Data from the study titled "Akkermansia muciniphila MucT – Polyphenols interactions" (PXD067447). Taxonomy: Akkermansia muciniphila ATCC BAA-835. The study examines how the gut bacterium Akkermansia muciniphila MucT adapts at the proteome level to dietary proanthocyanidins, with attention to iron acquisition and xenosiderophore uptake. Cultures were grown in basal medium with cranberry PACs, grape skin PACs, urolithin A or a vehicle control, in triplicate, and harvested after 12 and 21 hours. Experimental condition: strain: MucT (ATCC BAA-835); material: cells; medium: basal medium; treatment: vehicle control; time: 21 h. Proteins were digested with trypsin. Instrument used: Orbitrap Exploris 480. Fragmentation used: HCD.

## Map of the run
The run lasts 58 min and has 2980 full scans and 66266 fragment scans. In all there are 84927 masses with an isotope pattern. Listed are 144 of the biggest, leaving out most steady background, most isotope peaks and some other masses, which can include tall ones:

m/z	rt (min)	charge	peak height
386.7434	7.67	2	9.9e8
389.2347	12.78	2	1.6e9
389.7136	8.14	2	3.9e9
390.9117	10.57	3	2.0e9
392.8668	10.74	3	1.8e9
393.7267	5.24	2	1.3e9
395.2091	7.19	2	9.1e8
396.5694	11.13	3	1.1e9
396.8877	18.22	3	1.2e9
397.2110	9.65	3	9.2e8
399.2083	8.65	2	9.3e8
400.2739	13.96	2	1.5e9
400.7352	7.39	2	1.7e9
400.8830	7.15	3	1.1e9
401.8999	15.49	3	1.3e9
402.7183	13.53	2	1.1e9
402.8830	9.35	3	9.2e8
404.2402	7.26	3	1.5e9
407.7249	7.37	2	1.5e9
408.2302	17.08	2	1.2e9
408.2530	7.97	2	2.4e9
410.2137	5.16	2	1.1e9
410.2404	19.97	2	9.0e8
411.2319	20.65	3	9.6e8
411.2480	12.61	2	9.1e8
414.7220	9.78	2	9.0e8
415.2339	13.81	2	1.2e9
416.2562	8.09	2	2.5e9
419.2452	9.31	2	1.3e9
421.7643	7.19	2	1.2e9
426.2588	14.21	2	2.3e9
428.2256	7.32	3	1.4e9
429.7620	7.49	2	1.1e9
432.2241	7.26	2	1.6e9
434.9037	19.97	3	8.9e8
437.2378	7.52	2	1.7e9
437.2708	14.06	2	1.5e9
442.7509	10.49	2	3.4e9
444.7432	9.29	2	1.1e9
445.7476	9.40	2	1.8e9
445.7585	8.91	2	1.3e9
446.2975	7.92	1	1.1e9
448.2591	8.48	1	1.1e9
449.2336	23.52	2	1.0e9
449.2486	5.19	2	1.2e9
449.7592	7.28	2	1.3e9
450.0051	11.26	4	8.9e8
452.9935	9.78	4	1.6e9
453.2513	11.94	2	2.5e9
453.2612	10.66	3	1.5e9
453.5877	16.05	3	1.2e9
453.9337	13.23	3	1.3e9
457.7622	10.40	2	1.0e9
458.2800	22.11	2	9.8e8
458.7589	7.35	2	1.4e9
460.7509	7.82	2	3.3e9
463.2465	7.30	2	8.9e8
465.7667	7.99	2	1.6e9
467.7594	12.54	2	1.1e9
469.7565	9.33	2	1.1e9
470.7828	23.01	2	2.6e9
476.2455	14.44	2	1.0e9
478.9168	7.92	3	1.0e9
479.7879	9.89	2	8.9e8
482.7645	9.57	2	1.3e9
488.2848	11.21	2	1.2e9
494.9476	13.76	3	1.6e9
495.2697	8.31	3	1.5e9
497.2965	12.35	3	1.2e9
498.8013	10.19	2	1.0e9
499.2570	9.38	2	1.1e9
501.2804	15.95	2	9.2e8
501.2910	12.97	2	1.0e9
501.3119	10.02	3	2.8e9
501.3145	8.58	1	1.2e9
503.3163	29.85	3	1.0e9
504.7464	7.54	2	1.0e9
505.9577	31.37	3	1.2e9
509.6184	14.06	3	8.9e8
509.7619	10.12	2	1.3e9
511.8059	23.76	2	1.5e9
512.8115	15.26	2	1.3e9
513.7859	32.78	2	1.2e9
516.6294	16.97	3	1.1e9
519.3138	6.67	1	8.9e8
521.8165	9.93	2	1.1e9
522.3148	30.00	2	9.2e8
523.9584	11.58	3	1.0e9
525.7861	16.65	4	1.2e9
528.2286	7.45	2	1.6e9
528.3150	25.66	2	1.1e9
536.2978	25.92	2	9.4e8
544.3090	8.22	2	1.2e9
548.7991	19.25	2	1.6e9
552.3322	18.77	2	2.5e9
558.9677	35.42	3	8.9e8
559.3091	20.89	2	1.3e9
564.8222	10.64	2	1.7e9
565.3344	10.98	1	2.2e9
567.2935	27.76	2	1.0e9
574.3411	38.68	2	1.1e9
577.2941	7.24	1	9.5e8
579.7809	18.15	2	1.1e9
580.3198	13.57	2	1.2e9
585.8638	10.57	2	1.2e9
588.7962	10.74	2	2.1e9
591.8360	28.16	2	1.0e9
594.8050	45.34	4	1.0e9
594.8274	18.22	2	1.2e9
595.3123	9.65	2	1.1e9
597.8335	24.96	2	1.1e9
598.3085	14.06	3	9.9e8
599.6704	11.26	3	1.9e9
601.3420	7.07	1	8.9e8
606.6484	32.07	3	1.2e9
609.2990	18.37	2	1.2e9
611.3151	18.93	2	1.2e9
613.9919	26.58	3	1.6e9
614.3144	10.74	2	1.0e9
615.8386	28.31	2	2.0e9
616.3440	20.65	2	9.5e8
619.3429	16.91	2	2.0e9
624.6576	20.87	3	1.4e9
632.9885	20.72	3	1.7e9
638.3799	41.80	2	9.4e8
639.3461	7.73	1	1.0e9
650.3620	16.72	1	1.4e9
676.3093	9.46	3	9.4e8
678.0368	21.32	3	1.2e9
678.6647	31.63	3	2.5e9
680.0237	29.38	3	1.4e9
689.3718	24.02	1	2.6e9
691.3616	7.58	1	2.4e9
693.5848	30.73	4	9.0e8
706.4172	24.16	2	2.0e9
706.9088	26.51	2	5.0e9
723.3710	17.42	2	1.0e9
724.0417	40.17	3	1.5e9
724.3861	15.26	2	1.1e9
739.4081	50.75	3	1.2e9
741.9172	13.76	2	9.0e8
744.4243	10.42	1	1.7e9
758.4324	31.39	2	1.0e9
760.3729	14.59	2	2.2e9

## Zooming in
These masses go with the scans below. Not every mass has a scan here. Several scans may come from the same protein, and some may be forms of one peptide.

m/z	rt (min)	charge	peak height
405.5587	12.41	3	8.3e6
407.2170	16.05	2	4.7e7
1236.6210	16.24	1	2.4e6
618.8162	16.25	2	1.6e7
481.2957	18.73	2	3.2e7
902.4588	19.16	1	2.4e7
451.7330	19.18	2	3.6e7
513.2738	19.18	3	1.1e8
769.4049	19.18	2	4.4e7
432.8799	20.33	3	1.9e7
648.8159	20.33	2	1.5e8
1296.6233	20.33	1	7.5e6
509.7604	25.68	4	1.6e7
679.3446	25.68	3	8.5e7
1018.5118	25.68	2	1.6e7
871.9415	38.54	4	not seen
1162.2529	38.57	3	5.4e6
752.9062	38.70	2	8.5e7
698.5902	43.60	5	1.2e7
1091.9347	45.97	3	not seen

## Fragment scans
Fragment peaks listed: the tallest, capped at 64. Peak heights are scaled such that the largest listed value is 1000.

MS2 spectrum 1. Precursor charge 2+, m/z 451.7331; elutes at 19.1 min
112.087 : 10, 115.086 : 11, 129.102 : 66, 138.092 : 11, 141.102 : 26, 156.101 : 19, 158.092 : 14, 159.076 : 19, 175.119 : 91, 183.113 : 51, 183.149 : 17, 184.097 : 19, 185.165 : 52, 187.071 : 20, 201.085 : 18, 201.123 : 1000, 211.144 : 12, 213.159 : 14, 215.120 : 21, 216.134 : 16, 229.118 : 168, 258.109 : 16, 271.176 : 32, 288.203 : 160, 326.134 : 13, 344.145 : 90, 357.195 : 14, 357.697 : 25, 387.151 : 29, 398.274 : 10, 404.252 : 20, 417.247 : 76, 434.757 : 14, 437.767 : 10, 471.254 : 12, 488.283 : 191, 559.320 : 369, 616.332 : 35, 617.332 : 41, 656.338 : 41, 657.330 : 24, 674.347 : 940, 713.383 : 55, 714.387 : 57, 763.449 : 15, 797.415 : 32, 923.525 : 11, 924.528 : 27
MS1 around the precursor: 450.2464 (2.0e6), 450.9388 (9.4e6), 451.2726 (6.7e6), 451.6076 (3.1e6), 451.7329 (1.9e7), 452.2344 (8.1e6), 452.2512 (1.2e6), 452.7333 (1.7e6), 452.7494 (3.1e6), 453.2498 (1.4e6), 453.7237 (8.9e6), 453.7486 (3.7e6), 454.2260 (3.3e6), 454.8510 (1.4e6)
Shortlist:
1. DLDAAEIR, probability 99%
From: Isoleucine--tRNA ligase (ileS, A0AAX0WQ46)
Annotated peaks:
mz,ion
201.123,a2
674.347,y6
559.320,y5
488.283,y4
229.118,b2
288.203,y2
175.119,y1
344.145,b3
417.247,y3
656.338,y6-H2O
271.176,y2-NH3
387.151,DAAE internal
187.071,DA internal
159.076,DA-CO internal
201.085,AE internal
258.109,DAA internal
158.092,y1-NH3
326.134,b3-H2O
471.254,y4-NH3
112.087,imm R-NH3
Another precursor seems to contribute: LVSKPLPPDLGSK (3+, m/z 450.94): b2 213.159, y4 404.252, y6 616.332, y7 713.383, y9 923.525

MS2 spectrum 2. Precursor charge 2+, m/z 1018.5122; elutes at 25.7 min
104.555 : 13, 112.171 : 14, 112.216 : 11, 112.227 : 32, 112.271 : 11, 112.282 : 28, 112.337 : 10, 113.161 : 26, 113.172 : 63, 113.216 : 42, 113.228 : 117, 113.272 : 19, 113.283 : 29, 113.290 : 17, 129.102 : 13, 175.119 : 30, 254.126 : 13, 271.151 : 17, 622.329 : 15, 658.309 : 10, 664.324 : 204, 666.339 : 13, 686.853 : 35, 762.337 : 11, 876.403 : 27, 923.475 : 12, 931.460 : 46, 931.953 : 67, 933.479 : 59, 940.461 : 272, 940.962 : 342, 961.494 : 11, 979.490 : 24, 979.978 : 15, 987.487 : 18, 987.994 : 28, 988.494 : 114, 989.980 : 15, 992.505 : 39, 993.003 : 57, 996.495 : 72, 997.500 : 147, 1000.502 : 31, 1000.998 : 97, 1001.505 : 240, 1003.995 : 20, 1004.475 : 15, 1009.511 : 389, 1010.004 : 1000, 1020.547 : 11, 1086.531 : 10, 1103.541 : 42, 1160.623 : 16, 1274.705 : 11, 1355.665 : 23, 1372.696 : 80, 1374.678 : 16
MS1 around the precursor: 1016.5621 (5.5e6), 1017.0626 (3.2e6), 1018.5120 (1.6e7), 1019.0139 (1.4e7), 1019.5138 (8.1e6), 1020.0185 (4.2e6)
Shortlist:
1. NRIYGTVEARPDWCISR, probability 90%
From: Isoleucine--tRNA ligase (ileS, A0AAX0WQ46)
Annotated peaks:
mz,ion
1010.004,p-NH3^2+
1009.511,p-H2O^2+
664.324,y5
1372.696,b12
933.479,b8
931.460,b16^2+
1103.541,y9
686.853,b12^2+
175.119,y1
876.403,y7
1355.665,b12-NH3
987.487,b9-NH3
271.151,b2
1160.623,b10
254.126,b2-NH3
961.494,y16^2+

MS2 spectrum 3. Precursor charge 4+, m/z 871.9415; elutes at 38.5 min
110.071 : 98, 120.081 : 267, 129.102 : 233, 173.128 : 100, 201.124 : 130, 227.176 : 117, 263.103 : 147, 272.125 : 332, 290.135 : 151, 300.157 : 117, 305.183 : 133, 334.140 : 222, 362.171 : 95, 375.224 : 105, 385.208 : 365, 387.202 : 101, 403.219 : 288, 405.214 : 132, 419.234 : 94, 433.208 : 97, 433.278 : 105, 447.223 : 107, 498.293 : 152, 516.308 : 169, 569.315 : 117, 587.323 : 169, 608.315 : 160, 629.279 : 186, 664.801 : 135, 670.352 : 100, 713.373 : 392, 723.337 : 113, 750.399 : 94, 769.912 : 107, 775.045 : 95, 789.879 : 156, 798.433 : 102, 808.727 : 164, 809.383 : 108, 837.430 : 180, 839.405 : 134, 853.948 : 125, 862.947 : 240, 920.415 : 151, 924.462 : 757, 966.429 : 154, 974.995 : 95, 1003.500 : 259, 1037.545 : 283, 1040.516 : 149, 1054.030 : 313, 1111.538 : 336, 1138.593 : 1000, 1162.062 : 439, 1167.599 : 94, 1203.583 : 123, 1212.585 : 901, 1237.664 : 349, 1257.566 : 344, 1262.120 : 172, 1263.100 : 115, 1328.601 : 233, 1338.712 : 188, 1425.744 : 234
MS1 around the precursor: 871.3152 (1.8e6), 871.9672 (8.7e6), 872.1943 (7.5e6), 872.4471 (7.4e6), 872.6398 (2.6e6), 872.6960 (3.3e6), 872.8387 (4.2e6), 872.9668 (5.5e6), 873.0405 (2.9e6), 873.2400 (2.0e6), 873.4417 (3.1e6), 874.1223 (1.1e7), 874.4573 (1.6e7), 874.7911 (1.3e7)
Shortlist:
1. TSTIILADFVTTDTGTGIVHIAPGHGADDYNVGR, probability 99%
From: Isoleucine--tRNA ligase (ileS, A0AAX0WQ46)
Annotated peaks:
mz,ion
1212.585,y24^2+
924.462,y18^2+
1162.062,y23^2+
385.208,b4-H2O
1257.566,y12
1111.538,y22^2+
272.125,b3-H2O
1054.030,y21^2+
403.219,b4
120.081,imm F
1003.500,y20^2+
1328.601,y13
334.140,ADF internal
629.279,y12^2+
1262.120,y25^2+
516.308,b5
808.727,y24^3+
608.315,y5
789.879,y15^2+
966.429,y9
498.293,b5-H2O
290.135,b3
263.103,DF internal
664.801,y13^2+
839.405,y16^2+
201.124,VT internal
1203.583,y24-H2O^2+
227.176,II internal
300.157,LAD internal
723.337,y6
447.223,LADF internal
375.224,a4
173.128,VT-CO internal
110.071,imm H
433.208,ADFV internal
362.171,y6^2+
974.995,y19^2+
775.045,y23^3+
Another precursor seems to contribute: FGISTVTISSWMKASK (2+, m/z 871.96): y3 305.183, b4 405.214, y4 433.278, y6 750.399, y7 837.430, y9 1037.545, y10 1138.593, y11 1237.664, y12 1338.712, y13 1425.744

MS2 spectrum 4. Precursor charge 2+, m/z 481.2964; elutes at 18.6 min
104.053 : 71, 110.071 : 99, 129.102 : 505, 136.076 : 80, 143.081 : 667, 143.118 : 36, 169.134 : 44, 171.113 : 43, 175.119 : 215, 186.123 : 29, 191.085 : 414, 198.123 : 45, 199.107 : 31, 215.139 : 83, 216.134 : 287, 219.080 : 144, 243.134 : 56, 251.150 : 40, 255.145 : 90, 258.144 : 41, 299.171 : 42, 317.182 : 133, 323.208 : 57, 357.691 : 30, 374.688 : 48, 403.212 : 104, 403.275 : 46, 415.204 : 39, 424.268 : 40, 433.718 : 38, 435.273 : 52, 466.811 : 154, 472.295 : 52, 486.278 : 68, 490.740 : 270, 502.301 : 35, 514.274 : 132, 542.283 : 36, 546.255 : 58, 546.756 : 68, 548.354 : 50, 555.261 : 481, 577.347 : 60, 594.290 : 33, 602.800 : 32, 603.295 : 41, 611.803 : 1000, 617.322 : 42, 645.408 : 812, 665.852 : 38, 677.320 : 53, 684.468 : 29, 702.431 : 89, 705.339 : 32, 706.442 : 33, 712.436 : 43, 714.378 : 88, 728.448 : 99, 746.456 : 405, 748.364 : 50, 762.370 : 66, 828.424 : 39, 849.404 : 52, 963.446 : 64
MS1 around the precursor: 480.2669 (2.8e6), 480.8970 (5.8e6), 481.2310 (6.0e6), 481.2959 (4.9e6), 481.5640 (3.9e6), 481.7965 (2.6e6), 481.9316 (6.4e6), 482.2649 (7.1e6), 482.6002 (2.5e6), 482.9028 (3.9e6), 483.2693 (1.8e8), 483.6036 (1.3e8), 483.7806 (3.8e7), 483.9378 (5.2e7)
Shortlist:
1. SKTPIIFR, probability 99%
From: Isoleucine--tRNA ligase (ileS, A0AAX0WQ46)
Annotated peaks:
mz,ion
645.408,y5
746.456,y6
216.134,b2
175.119,y1
317.182,b3
728.448,y6-H2O
323.208,y5^2+
435.273,y3
472.295,p-H2O^2+
548.354,y4
198.123,b2-H2O
299.171,b3-H2O
199.107,b2-NH3

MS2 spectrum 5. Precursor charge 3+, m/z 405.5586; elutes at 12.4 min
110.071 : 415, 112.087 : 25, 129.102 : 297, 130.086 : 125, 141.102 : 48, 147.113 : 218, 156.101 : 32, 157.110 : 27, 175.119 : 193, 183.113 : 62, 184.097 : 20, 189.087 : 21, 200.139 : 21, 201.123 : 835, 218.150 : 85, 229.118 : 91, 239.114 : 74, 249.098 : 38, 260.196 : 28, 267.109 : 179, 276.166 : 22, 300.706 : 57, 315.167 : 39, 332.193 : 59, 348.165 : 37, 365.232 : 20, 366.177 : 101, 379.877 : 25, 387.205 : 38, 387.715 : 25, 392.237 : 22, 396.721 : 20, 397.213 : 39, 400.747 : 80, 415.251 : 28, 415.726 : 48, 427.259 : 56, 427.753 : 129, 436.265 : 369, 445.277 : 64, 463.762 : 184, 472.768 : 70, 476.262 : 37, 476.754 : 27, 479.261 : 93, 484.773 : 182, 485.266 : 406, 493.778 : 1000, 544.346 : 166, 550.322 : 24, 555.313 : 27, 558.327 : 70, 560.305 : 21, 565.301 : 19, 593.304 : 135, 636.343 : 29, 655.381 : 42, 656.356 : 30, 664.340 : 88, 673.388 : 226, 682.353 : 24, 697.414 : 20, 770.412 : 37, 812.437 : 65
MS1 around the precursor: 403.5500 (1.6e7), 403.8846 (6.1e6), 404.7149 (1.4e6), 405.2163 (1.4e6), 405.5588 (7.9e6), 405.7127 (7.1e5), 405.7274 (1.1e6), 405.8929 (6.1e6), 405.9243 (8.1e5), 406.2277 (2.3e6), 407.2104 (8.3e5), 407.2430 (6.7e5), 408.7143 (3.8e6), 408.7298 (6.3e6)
Shortlist:
1. DLDAAEIRRR, probability 99%
From: Isoleucine--tRNA ligase (ileS, A0AAX0WQ46)
Annotated peaks:
mz,ion
493.778,y8^2+
201.123,a2
485.266,y8-NH3^2+
436.265,y7^2+
175.119,y1
484.773,y8-H2O^2+
427.753,y7-NH3^2+
229.118,b2
400.747,y6^2+
300.706,y4^2+
427.259,y7-H2O^2+
157.110,y1-H2O
112.087,imm R-NH3
550.322,y9^2+
392.237,y6-NH3^2+
365.232,y5^2+

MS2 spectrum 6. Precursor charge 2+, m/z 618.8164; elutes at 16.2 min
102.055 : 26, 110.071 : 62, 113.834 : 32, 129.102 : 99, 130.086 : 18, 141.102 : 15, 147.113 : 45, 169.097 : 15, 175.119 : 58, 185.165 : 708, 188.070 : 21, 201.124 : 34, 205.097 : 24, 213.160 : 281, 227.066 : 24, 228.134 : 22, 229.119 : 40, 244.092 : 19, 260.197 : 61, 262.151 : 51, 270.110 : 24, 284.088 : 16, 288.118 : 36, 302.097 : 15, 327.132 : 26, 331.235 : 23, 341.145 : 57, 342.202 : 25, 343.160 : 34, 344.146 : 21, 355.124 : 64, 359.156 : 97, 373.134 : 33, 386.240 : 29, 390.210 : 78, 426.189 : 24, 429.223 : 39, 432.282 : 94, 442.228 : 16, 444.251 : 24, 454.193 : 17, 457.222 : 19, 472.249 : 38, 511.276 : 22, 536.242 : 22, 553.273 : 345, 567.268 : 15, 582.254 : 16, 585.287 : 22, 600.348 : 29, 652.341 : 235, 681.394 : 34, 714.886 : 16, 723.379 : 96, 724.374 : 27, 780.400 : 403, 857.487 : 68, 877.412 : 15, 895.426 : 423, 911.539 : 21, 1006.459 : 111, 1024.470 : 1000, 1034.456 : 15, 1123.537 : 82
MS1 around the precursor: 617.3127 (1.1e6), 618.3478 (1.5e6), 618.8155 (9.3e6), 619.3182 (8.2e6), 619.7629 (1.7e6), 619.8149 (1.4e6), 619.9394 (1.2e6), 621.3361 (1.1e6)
Shortlist:
1. LVEDGAVYQSR, probability 99%
From: Isoleucine--tRNA ligase (ileS, A0AAX0WQ46)
Annotated peaks:
mz,ion
1024.470,y9
185.165,a2
895.426,y8
780.400,y7
553.273,y4
213.160,b2
652.341,y5
1006.459,y9-H2O
723.379,y6
1123.537,y10
390.210,y3
175.119,y1
262.151,y2
229.119,VE internal
201.124,VE-CO internal
343.160,DGAV internal
373.134,EDGA internal
102.055,imm E
342.202,b3
228.134,GAV internal
585.287,b6
536.242,y4-NH3
344.146,VED internal
244.092,DGA internal
284.088,EDG-H2O internal
877.412,y8-H2O
302.097,EDG internal

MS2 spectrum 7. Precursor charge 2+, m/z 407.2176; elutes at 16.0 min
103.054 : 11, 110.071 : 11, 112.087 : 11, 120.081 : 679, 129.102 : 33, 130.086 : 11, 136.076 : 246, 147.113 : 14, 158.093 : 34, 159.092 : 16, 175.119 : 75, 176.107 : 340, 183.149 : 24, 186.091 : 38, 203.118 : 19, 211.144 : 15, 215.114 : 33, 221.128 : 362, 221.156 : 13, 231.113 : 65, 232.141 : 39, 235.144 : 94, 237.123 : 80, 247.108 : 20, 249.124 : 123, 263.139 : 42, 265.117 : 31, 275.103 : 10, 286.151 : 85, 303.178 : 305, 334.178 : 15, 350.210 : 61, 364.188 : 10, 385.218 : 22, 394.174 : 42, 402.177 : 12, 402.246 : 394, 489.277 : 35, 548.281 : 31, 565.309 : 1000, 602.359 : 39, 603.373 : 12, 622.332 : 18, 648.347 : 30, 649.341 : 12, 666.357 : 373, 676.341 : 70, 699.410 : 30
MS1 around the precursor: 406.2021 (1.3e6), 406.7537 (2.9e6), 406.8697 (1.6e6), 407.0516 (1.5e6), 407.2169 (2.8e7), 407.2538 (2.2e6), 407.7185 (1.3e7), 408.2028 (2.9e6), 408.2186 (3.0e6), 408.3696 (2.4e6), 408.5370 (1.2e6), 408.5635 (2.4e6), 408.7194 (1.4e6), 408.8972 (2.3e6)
Shortlist:
1. FTYVAGR, probability 99%
From: Isoleucine--tRNA ligase (ileS, A0AAX0WQ46)
Annotated peaks:
mz,ion
565.309,y5
120.081,imm F
402.246,y4
666.357,y6
221.128,a2
303.178,y3
136.076,imm Y
249.124,b2
235.144,YV-CO internal
286.151,y3-NH3
237.123,TY-CO internal
175.119,y1
231.113,b2-H2O
263.139,YV internal
394.174,b3-H2O
232.141,y2
158.093,y1-NH3
215.114,y2-NH3
265.117,TY internal
548.281,y5-NH3
648.347,y6-H2O
385.218,y4-NH3
247.108,TY-H2O internal
334.178,YVA internal
112.087,imm R-NH3
364.188,TYV internal

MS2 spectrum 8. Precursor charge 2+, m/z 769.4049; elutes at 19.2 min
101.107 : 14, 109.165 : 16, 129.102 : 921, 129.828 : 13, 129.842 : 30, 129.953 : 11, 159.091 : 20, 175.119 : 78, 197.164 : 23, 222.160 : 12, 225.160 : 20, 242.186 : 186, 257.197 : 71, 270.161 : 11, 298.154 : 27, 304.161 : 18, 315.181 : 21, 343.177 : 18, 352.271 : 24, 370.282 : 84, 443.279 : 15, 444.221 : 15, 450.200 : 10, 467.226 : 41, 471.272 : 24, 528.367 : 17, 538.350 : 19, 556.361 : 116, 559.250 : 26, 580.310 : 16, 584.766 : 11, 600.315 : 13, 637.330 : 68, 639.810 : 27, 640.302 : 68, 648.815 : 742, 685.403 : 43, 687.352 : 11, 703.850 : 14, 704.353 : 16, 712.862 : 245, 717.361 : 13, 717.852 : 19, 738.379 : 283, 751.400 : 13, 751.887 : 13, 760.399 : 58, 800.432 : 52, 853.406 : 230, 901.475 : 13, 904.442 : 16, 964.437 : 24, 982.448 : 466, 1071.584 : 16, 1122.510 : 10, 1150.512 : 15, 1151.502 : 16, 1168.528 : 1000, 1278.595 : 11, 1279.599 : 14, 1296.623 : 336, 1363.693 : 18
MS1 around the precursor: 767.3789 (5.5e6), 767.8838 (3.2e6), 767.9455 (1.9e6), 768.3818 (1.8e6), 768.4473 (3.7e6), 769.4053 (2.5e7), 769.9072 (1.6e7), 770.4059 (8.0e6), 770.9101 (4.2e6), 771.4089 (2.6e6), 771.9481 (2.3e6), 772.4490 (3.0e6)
Shortlist:
1. LKKWEDTGLYER, probability 99%
From: Isoleucine--tRNA ligase (ileS, A0AAX0WQ46)
Annotated peaks:
mz,ion
1168.528,y9
648.815,y10^2+
982.448,y8
1296.623,y10
738.379,y6
712.862,y11^2+
853.406,y7
242.186,b2
556.361,b4
370.282,b3
175.119,y1
257.197,KK internal
637.330,y5
640.302,y10-NH3^2+
760.399,p-H2O^2+
800.432,b6
685.403,b5
467.226,y3
639.810,y10-H2O^2+
559.250,KWED internal
964.437,y8-H2O
352.271,b3-H2O
315.181,KW internal
225.160,b2-NH3
159.091,imm W
538.350,b4-H2O
304.161,y2
1363.693,b11
528.367,a4
704.353,y11-NH3^2+
1151.502,y9-NH3
1071.584,b9
580.310,y4
1150.512,y9-H2O
443.279,KKW internal
444.221,KWE internal
1279.599,y10-NH3
703.850,y11-H2O^2+
101.107,imm K
901.475,b7
584.766,y9^2+
450.200,y3-NH3

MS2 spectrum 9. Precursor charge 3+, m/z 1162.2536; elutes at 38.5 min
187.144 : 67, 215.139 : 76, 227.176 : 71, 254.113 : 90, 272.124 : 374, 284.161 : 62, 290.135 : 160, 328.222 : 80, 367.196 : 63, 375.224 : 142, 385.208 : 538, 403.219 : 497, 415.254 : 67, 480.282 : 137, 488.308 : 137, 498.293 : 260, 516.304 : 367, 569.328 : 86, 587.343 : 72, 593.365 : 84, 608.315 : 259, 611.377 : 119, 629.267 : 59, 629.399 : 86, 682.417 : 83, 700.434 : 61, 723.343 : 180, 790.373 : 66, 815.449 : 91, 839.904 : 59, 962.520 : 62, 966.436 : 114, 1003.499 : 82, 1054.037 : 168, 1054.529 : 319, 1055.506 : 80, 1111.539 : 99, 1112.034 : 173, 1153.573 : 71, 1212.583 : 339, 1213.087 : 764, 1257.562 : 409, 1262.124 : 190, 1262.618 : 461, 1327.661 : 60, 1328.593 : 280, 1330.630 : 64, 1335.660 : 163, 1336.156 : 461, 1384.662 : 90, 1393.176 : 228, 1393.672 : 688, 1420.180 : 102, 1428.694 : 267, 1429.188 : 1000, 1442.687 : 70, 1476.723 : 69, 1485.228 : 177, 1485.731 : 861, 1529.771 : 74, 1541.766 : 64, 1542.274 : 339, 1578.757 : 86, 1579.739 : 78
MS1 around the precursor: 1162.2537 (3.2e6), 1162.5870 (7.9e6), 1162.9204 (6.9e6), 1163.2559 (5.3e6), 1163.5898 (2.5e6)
The same neutral mass as scan 3, at another charge and at about the same time. Recurring here: scan 3's y9, y12, y13, y20^2+, y21^2+, y22^2+, y24^2+ and y25^2+.
Shortlist:
1. TSTIILADFVTTDTGTGIVHIAPGHGADDYNVGR, probability 99%
From: Isoleucine--tRNA ligase (ileS, A0AAX0WQ46)
Annotated peaks:
mz,ion
1213.087,y24^2+ 13C
1393.672,y27^2+ 13C
385.208,b4-H2O
403.219,b4
1336.156,y26^2+ 13C
1262.618,y25^2+ 13C
1257.562,y12
272.124,b3-H2O
516.304,b5
1212.583,y24^2+
1328.593,y13
1428.694,y28^2+
498.293,b5-H2O
608.315,y5
1393.176,y27^2+
1262.124,y25^2+
723.343,y6
1485.228,y29^2+
1112.034,y22^2+ 13C
1054.037,y21^2+
1335.660,y26^2+
290.135,b3
375.224,a4
488.308,a5
611.377,b6-H2O
966.436,y9
1420.180,y28-NH3^2+
1111.539,y22^2+
815.449,b8
1384.662,y27-NH3^2+
1578.757,y15
629.399,b6
682.417,b7-H2O
1003.499,y20^2+
328.222,TII internal
215.139,TI internal
227.176,II internal
1476.723,y29-NH3^2+
187.144,TI-CO internal
415.254,STII internal
1541.766,y30^2+
962.520,b9
700.434,b7

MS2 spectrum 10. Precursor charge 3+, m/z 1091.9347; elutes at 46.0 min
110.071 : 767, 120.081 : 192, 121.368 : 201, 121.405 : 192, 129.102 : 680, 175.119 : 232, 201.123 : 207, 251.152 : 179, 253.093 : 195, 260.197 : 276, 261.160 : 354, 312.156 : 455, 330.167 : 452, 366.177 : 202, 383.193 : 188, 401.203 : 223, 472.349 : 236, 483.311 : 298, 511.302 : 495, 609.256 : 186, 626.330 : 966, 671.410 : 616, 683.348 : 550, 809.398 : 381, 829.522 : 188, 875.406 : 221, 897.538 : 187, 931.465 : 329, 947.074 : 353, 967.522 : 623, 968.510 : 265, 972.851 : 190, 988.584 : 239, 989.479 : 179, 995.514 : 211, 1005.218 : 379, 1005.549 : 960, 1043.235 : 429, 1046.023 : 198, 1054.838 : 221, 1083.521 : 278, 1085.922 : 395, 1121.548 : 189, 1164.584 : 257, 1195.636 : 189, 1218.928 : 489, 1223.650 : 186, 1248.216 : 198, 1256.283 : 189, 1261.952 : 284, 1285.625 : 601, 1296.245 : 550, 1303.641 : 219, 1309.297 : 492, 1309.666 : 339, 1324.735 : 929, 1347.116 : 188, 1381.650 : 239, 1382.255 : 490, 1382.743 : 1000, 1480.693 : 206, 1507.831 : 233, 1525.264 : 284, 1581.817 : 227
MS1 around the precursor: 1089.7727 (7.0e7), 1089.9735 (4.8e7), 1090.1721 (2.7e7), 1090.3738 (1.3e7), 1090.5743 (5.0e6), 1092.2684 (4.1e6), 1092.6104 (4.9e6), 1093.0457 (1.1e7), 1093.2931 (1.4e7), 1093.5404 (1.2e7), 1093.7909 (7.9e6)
Shortlist:
1. FLLHDGPPFANGDVHMGTALNKILKDLVLK, probability 90%
From: Isoleucine--tRNA ligase (ileS, A0AAX0WQ46)
Annotated peaks:
mz,ion
626.330,b5
1005.549,y28^3+ 13C
1324.735,y25^2+
110.071,imm H
129.102,y1-H2O
967.522,y27^3+
683.348,b6
1296.245,y24^2+
511.302,b4
1382.255,y26^2+
1085.922,p-H2O^3+
809.398,b15^2+
1005.218,y28^3+
261.160,b2
947.074,y17^2+
483.311,a4
260.197,y2
1381.650,b13
472.349,y4
366.177,LHD internal
1046.023,b20^2+
120.081,imm F
897.538,y16^2+
989.479,b19^2+

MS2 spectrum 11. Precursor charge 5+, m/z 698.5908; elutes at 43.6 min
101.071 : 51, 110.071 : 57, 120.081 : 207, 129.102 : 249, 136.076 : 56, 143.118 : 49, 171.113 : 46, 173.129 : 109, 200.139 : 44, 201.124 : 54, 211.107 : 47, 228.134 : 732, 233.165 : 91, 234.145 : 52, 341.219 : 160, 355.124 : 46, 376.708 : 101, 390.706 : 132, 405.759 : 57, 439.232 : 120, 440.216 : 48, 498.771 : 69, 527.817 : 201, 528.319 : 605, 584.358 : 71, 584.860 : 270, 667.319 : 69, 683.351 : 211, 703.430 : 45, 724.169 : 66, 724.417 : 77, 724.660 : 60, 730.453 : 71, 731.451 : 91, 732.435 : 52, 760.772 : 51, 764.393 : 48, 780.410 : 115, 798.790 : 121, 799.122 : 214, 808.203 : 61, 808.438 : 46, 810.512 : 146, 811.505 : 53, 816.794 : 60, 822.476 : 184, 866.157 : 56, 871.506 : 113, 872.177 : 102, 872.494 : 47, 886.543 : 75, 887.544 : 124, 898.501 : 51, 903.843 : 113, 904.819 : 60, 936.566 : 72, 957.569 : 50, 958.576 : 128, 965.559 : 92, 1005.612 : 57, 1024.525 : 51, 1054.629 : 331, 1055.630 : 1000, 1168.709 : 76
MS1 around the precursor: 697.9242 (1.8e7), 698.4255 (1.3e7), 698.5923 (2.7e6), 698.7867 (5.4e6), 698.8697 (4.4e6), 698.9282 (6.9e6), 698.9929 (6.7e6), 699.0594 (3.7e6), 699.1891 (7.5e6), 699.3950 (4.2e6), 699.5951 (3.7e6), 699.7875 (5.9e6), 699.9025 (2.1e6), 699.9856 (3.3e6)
Shortlist:
1. FLLHDGPPFANGDVHMGTALNKILKDLVLKSK, probability 90%
From: Isoleucine--tRNA ligase (ileS, A0AAX0WQ46)
Annotated peaks:
mz,ion
1054.629,y19^2+
129.102,y1-H2O
799.122,y22^3+ 13C
683.351,b6
120.081,imm F
822.476,y23^3+
390.706,b7^2+
798.790,y22^3+
439.232,b8^2+
780.410,b7
871.506,y24^3+
903.843,y25^3+
233.165,a2
936.566,y17^2+
110.071,imm H
234.145,y2
760.772,y21^3+
1024.525,b9
703.430,y19^3+

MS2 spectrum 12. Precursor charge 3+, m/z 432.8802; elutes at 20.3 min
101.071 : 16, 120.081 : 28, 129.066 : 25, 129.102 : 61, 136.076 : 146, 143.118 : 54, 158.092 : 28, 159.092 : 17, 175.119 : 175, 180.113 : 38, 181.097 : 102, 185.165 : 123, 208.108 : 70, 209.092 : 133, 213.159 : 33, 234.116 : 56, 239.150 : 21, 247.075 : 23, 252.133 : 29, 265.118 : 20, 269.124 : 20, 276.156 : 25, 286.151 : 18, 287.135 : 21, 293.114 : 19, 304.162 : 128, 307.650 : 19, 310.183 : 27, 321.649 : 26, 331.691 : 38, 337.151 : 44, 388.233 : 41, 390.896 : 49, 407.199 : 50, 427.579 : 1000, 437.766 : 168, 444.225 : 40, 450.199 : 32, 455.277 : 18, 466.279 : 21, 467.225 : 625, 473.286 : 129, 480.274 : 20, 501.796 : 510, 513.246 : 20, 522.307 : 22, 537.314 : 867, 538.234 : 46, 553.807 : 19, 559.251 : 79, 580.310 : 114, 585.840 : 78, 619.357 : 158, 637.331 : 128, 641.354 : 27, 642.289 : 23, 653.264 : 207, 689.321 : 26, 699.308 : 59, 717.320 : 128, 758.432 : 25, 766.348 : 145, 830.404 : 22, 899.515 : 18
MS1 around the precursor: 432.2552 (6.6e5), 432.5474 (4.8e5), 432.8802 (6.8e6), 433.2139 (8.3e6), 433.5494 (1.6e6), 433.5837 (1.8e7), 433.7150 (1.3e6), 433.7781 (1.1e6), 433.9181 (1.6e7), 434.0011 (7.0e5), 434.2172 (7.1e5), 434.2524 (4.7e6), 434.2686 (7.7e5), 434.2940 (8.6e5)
Against scan 8, this peptide measures about 241.18 Da lighter. Recurring here: that scan's y1, y2, y3, y4 and y5. Shifted by that mass: scan 8's b5 to 444.225 (b3 here), b6 to 559.251 (b4 here), b9 to 830.404 (b7 here).
Shortlist:
1. KWEDTGLYER, probability 99%
From: Isoleucine--tRNA ligase (ileS, A0AAX0WQ46)
Annotated peaks:
mz,ion
467.225,y3
175.119,y1
136.076,imm Y
637.331,y5
717.320,b6
304.162,y2
580.310,y4
559.251,b4
699.308,b6-H2O
234.116,y3^2+
444.225,b3
450.199,y3-NH3
158.092,b2^2+
321.649,b5-H2O^2+
689.321,a6
642.289,b5-H2O
830.404,b7
287.135,y2-NH3
286.151,y2-H2O
159.092,imm W

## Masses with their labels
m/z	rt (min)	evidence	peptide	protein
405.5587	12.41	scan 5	DLDAAEIRRR	ileS
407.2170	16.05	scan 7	FTYVAGR	ileS
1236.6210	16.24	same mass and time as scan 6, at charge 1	LVEDGAVYQSR	ileS
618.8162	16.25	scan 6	LVEDGAVYQSR	ileS
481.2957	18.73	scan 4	SKTPIIFR	ileS
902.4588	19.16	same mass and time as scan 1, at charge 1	DLDAAEIR	ileS
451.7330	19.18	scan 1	DLDAAEIR	ileS
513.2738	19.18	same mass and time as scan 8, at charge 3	LKKWEDTGLYER	ileS
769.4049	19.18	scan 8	LKKWEDTGLYER	ileS
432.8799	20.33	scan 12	KWEDTGLYER	ileS
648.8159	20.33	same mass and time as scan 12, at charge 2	KWEDTGLYER	ileS
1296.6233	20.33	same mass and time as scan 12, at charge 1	KWEDTGLYER	ileS
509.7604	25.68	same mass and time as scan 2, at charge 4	NRIYGTVEARPDWCISR	ileS
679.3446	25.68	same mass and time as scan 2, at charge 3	NRIYGTVEARPDWCISR	ileS
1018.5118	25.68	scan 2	NRIYGTVEARPDWCISR	ileS
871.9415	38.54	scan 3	TSTIILADFVTTDTGTGIVHIAPGHGADDYNVGR	ileS
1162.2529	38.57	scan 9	TSTIILADFVTTDTGTGIVHIAPGHGADDYNVGR	ileS
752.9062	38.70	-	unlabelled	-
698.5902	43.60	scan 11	FLLHDGPPFANGDVHMGTALNKILKDLVLKSK	ileS
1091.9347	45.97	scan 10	FLLHDGPPFANGDVHMGTALNKILKDLVLK	ileS

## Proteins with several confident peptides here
- Scans 1, 2, 3, 4, 5, 6, 7, 8, 9, 10, 11 and 12: 11 peptides of Isoleucine--tRNA ligase (ileS, A0AAX0WQ46). These scans cover residues 33-44, 57-88, 118-127, 174-184, 251-257, 310-343, 406-413 and 445-461 of its 909 residues.